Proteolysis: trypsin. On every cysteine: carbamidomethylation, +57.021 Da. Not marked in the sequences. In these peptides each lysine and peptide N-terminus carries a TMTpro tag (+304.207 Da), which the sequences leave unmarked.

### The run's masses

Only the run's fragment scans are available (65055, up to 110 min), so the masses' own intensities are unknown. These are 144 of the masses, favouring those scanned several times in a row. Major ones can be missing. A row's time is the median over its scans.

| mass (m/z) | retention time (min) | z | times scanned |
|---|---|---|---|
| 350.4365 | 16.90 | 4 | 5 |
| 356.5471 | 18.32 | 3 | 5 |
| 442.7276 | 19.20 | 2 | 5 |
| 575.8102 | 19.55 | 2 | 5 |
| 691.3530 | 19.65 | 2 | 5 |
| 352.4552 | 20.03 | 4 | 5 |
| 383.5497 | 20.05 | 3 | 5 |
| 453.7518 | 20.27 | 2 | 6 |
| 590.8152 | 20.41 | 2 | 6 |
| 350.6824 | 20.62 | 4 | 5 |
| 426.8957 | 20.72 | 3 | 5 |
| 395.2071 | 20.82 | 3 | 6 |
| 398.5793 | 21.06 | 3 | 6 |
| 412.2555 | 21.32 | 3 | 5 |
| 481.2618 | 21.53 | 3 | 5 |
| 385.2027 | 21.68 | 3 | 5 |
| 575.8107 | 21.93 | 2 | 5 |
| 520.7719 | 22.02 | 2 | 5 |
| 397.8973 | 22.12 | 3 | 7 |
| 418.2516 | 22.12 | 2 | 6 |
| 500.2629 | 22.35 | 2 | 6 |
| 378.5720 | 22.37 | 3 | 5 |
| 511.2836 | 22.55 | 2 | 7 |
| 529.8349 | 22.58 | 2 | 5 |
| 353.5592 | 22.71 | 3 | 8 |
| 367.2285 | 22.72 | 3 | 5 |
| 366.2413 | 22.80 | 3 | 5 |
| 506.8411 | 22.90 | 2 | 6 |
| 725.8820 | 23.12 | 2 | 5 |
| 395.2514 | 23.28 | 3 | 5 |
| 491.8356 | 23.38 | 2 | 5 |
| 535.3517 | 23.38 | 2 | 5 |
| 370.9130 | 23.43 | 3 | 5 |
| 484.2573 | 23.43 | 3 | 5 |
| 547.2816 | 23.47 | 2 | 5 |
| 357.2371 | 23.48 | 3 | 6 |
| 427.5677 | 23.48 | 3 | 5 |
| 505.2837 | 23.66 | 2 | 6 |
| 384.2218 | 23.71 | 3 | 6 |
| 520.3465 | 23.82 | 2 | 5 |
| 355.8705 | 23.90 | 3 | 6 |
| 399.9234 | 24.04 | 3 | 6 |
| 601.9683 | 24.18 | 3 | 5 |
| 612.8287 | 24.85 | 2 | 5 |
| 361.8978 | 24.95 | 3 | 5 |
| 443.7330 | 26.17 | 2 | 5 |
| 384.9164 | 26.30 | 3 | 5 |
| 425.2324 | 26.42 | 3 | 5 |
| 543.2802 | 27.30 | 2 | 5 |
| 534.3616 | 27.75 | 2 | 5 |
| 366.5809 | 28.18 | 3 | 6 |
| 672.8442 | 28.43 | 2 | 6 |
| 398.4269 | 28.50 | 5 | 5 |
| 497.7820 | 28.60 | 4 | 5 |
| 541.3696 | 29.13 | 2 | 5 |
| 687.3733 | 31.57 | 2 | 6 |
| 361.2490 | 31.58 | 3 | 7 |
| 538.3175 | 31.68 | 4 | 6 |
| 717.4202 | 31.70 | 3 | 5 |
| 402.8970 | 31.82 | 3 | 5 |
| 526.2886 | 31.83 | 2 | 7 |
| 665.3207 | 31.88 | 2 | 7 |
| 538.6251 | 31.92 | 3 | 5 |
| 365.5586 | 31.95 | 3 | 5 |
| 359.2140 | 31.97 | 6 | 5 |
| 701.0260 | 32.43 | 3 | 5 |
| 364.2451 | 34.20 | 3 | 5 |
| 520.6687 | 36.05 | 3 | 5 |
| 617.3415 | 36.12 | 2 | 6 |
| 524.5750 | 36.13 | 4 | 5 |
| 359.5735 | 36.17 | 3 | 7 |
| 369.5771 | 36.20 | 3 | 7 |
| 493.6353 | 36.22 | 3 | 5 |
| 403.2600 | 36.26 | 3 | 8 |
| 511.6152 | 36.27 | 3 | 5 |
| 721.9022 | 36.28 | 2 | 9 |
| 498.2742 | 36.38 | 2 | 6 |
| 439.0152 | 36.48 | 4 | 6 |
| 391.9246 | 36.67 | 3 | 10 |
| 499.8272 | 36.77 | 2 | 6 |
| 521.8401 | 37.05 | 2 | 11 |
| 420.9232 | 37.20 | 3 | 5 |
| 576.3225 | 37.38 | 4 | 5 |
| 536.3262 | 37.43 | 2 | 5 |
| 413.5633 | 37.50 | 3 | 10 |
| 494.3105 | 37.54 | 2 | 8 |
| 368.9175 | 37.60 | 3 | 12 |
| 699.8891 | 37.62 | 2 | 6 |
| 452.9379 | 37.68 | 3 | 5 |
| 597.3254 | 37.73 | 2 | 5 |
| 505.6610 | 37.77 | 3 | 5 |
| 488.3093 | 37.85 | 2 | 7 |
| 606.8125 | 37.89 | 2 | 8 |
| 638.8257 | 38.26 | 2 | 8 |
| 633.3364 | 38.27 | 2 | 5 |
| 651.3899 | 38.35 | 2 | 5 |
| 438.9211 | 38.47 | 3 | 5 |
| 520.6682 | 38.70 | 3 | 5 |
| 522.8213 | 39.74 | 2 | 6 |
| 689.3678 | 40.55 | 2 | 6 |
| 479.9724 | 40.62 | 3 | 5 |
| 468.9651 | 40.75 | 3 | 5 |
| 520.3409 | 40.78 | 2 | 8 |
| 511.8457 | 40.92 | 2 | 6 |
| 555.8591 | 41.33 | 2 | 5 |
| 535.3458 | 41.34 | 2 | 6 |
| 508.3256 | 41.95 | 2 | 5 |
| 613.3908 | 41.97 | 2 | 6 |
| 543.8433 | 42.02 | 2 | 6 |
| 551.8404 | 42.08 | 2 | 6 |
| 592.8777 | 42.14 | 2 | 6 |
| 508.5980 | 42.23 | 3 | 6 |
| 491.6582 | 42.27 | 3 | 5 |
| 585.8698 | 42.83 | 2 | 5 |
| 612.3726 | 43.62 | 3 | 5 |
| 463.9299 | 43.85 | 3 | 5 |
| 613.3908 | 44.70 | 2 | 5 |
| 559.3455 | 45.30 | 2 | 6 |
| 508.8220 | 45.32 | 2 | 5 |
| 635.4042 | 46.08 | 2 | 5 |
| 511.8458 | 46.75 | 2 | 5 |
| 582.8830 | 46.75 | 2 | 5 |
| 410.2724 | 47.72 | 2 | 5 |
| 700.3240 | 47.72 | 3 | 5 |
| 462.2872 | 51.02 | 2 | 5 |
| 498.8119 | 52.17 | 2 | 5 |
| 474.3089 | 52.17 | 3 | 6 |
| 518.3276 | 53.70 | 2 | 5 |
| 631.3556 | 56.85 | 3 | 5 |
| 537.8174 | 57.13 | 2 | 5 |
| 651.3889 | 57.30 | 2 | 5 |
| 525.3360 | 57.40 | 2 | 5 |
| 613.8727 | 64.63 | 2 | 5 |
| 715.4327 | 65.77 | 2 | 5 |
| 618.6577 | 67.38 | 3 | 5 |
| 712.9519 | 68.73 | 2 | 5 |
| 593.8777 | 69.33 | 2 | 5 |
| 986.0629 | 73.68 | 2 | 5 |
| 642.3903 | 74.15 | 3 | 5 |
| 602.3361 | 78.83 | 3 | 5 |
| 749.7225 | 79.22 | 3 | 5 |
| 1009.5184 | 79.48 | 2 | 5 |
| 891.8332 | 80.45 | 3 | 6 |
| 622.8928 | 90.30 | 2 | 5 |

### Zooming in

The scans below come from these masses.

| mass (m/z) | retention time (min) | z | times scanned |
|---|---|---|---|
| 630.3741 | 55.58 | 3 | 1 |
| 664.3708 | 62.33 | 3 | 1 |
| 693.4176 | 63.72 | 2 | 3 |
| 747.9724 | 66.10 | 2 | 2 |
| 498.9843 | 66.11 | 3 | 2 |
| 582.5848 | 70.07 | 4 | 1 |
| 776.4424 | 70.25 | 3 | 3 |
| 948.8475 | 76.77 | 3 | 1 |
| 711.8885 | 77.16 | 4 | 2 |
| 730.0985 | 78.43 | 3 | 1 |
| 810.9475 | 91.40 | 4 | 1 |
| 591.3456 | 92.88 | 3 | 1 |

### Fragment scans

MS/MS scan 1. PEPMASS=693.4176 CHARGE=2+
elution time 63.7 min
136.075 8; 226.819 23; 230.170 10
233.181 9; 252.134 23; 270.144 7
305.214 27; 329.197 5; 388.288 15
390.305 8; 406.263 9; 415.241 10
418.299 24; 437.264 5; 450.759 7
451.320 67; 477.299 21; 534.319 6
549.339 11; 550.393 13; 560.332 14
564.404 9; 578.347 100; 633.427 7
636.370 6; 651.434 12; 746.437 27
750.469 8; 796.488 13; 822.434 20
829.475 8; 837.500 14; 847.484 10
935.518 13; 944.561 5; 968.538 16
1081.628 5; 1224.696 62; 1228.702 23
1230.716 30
Plausible peptides:
* LMSGEIK (98%)
Assignments: 305.214: tag ion | 390.305: a1 | 418.299: b1 | 451.320: y1 | 549.339: b2 | 564.404: y2 | 636.370: b3 | 750.469: y4 | 822.434: b5 | 837.500: y5 | 935.518: b6 | 968.538: y6

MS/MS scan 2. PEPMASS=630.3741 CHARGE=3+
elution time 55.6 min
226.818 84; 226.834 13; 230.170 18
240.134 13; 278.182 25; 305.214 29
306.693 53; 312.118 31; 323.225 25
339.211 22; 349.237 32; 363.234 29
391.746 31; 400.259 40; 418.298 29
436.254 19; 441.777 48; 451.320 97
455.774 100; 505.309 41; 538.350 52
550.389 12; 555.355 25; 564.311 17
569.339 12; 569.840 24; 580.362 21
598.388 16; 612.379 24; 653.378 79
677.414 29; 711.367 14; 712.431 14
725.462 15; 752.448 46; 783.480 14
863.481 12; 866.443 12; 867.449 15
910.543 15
Plausible peptides:
* IHGIGQVQVN[+0.9840]SK (99%)
Assignments: 278.182: b2++ | 305.214: tag ion | 306.693: b3++ | 363.234: b4++ | 391.746: b5++ | 418.298: b1 | 451.320: y1 | 455.774: b6++ | 505.309: b7++ | 538.350: y2 | 555.355: b2 | 569.339: b8++ | 612.379: b3 | 653.378: y3 | 725.462: b4 | 752.448: y4 | 863.481: y5-NH3 | 910.543: b6

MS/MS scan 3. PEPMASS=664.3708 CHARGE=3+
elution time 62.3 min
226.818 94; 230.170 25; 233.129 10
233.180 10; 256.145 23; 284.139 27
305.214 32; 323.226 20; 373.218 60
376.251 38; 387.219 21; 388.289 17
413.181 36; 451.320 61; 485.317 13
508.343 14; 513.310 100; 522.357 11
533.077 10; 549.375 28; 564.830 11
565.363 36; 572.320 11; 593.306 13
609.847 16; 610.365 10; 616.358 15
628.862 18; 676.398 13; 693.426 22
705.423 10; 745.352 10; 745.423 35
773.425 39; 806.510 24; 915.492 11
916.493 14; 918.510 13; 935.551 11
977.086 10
Plausible peptides:
* AHPYPWELQNK (99%)
Assignments: 256.145: internal PW-CO | 284.139: internal PW | 305.214: tag ion | 376.251: b1 | 387.219: b4++ | 413.181: internal PWE | 451.320: y1 | 485.317: a2 | 513.310: b2 | 565.363: y2 | 593.306: b7++ | 609.847: y7++ | 610.365: b3 | 676.398: y3-NH3 | 693.426: y3 | 773.425: b4 | 806.510: y4 | 935.551: y5

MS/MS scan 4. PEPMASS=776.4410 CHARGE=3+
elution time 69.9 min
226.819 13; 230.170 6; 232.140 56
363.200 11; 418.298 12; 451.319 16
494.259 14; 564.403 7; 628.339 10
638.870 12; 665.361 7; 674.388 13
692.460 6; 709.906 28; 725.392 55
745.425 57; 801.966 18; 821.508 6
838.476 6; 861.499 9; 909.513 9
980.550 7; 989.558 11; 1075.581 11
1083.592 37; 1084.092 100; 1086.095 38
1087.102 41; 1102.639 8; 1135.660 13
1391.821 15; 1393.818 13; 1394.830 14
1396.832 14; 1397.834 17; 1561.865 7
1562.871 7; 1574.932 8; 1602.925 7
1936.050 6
Plausible peptides:
* GFTRPTAIQAAAIPPALDGR (90%)
Assignments: 232.140: y2 | 363.200: y7++ | 494.259: internal PPALD | 628.339: y6 | 638.870: b9++ | 674.388: b10++ | 709.906: b11++ | 725.392: y7 | 745.425: b12++ | 801.966: b13++ | 838.476: y8 | 909.513: y9 | 980.550: y10 | 1561.865: y16 | 1562.871: y16 isotope | 1574.932: a13 | 1602.925: b13
Likely interfering peptide: ISNLEQLK, 2+, precursor 776.98. Ions: 451.319: y1 | 564.403: y2 | 692.460: y3 | 821.508: y4 | 861.499: b5 | 989.558: b6 | 1102.639: b7 | 1135.660: y7

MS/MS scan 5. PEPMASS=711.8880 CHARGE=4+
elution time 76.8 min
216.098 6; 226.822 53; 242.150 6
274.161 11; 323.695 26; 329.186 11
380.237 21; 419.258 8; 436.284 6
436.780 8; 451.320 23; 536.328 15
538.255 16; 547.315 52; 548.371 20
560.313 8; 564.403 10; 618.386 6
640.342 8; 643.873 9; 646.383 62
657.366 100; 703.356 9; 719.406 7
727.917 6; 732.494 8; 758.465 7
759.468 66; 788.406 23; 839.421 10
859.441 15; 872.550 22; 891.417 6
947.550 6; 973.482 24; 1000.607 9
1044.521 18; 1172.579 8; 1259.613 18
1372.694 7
Plausible peptides:
* NQVLLQANTSVLSQANAMPNSALR (99%)
Assignments: 216.098: internal NT | 242.150: internal LQ | 329.186: y6++ | 419.258: b1 | 547.315: b2 | 560.313: y5 | 618.386: a3 | 640.342: y6-NH3 | 646.383: b3 | 657.366: y6 | 759.468: b4 | 788.406: y7 | 859.441: y8 | 872.550: b5 | 973.482: y9 | 1000.607: b6 | 1044.521: y10 | 1172.579: y11 | 1259.613: y12 | 1372.694: y13

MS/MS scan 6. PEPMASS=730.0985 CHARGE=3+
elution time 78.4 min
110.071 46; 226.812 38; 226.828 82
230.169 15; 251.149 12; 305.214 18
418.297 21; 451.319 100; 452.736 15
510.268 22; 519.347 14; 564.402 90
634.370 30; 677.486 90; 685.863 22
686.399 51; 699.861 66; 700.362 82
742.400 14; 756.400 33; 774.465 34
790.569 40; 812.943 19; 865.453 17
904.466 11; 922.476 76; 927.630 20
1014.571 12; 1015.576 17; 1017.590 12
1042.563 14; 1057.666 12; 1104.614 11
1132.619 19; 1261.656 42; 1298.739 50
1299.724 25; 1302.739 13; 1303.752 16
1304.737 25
Plausible peptides:
* TLDSGSGPIEHLILK (98%)
Assignments: 110.071: Imm-H | 251.149: internal HL | 305.214: tag ion | 451.319: y1 | 519.347: b2 | 564.402: y2 | 634.370: b3 | 677.486: y3 | 699.861: b11++ | 700.362: b11++ isotope | 756.400: b12++ | 790.569: y4 | 812.943: b13++ | 865.453: b6 | 904.466: b7-H2O | 922.476: b7 | 927.630: y5 | 1104.614: a9 | 1132.619: b9 | 1261.656: b10

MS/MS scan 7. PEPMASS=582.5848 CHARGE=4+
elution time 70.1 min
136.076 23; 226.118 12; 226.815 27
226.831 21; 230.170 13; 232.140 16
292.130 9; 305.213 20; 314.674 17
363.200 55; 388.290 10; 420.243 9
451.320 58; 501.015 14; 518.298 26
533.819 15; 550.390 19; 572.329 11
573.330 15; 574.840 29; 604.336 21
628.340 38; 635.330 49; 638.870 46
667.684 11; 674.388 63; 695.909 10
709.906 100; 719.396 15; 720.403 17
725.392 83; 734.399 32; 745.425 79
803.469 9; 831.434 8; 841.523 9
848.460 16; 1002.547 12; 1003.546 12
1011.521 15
The same neutral mass as scan 4, in a different charge state and at about the same time. The peaks in common include that scan's b9++, b10++, b11++, b12++, y2, y6, y7 and y7++.
Plausible peptides:
* GFTRPTAIQAAAIPPALDGR (99%)
Assignments: 232.140: y2 | 305.213: tag ion | 314.674: y6++ | 363.200: y7++ | 518.298: b7++ | 573.330: y17+++ | 574.840: b8++ | 628.340: y6 | 638.870: b9++ | 674.388: b10++ | 709.906: b11++ | 725.392: y7 | 745.425: b12++
Likely interfering peptide: DGTGVYQFHIFR, 3+, precursor 581.98. Ions: 572.329: y4 | 635.330: b4 | 719.396: y5 | 734.399: b5

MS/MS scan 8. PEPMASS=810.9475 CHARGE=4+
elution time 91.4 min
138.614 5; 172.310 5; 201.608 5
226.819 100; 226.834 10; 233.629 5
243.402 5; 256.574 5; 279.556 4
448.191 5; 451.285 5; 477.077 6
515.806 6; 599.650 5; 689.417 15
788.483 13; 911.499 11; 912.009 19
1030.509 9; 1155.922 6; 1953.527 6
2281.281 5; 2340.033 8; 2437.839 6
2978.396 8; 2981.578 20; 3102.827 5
Plausible peptides:
* LAAEVLEM[+15.9949]IEPYVKPGVSTGELDR (60%)
Assignments: 689.417: b4 | 788.483: b5 | 911.499: y14++ | 912.009: y14++ isotope | 1030.509: y10

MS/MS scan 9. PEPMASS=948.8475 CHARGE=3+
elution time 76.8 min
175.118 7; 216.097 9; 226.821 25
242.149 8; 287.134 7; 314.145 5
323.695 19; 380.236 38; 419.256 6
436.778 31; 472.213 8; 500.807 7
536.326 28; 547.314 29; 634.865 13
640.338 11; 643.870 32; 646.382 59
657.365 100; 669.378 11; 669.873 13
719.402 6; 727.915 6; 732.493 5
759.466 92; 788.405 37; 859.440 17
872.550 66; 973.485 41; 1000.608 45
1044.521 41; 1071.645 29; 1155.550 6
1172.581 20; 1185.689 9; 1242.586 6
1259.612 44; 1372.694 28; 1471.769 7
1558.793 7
The same neutral mass as scan 5, in a different charge state and at about the same time. Recurring here: that scan's y6, y7, y8, y9, y10, y11, y12 and y13.
Plausible peptides:
* NQVLLQANTSVLSQANAMPNSALR (99%)
Assignments: 175.118: y1 | 216.097: internal NT | 242.149: internal LQ | 287.134: internal ANT | 314.145: internal QAN | 419.256: b1 | 547.314: b2 | 640.338: y6-NH3 | 646.382: b3 | 657.365: y6 | 759.466: b4 | 788.405: y7 | 859.440: y8 | 872.550: b5 | 973.485: y9 | 1000.608: b6 | 1044.521: y10 | 1071.645: b7 | 1155.550: y11-NH3 | 1172.581: y11 | 1185.689: b8 | 1242.586: y12-NH3 | 1259.612: y12 | 1372.694: y13 | 1471.769: y14 | 1558.793: y15

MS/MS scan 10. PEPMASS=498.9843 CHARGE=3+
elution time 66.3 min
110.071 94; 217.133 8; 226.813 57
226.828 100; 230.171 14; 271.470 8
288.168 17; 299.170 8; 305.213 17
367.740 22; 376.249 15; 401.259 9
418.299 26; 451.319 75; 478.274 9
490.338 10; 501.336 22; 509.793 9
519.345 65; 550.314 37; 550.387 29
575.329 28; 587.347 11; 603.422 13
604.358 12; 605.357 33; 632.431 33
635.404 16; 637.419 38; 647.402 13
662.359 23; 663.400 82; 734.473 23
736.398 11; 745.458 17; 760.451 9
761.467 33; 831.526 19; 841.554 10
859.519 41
Plausible peptides:
* LTIEPSVK (99%)
Assignments: 305.213: tag ion | 367.740: y4++ | 418.299: b1 | 451.319: y1 | 501.336: b2-H2O | 519.345: b2 | 550.387: y2 | 632.431: b3 | 637.419: y3 | 734.473: y4 | 761.467: b4
Likely interfering peptide: AGATMVSPFVGR, 3+, precursor 499.61. Ions: 478.274: y4 | 575.329: y5 | 605.357: b4 | 662.359: y6 | 736.398: b5

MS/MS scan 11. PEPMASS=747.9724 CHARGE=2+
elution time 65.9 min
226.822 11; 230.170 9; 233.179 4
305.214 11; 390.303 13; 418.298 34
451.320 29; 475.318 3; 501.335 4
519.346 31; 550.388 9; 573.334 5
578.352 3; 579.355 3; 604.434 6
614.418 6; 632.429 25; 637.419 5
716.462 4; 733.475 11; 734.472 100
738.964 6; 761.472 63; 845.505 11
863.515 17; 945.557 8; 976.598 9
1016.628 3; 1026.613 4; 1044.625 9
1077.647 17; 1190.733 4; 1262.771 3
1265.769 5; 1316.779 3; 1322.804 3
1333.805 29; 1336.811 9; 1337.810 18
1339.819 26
Same neutral mass as scan 10, at another charge and at about the same time. Recurring here: that scan's b1, b2, b3, b4, y1, y2, y3 and y4.
Plausible peptides:
* LTIEPSVK (99%)
Assignments: 305.214: tag ion | 390.303: a1 | 418.298: b1 | 451.320: y1 | 501.335: b2-H2O | 519.346: b2 | 550.388: y2 | 604.434: a3 | 614.418: b3-H2O | 632.429: b3 | 637.419: y3 | 716.462: y4-H2O | 733.475: a4 | 734.472: y4 | 738.964: precursor-H2O++ | 761.472: b4 | 845.505: y5-H2O | 863.515: y5 | 945.557: b6 | 976.598: y6 | 1016.628: a7 | 1026.613: b7-H2O | 1044.625: b7 | 1077.647: y7

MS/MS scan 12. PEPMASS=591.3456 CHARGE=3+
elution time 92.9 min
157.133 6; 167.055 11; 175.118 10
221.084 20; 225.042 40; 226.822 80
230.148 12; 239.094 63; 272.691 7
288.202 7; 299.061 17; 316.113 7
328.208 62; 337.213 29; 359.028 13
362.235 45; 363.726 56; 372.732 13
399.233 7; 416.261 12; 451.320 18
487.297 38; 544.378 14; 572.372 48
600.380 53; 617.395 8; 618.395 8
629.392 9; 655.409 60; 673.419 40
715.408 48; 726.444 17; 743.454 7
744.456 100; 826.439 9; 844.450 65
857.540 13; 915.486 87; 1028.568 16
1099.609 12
Plausible peptides:
* GPITALAEDLAQLR (99%)
Assignments: 175.118: y1 | 288.202: y2 | 316.113: internal AED | 362.235: b1 | 399.233: y3-NH3 | 416.261: y3 | 487.297: y4 | 544.378: a3 | 572.372: b3 | 600.380: y5 | 655.409: b4-H2O | 673.419: b4 | 715.408: y6 | 726.444: b5-H2O | 744.456: b5 | 826.439: y7-H2O | 844.450: y7 | 857.540: b6 | 915.486: y8 | 1028.568: y9 | 1099.609: y10

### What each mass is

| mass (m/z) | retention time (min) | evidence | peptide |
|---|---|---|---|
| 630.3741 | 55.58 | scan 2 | IHGIGQVQVN[+0.9840]SK |
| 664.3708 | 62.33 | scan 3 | AHPYPWELQNK |
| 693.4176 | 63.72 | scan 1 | LMSGEIK |
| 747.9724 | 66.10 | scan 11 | LTIEPSVK |
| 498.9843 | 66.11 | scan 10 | LTIEPSVK |
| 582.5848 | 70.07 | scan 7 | GFTRPTAIQAAAIPPALDGR |
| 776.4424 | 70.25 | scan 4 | GFTRPTAIQAAAIPPALDGR |
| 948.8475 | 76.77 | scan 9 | NQVLLQANTSVLSQANAMPNSALR |
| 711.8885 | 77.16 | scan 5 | NQVLLQANTSVLSQANAMPNSALR |
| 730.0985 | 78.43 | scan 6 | TLDSGSGPIEHLILK |
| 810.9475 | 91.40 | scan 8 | LAAEVLEM[+15.9949]IEPYVKPGVSTGELDR (uncertain) |
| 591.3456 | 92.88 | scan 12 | GPITALAEDLAQLR |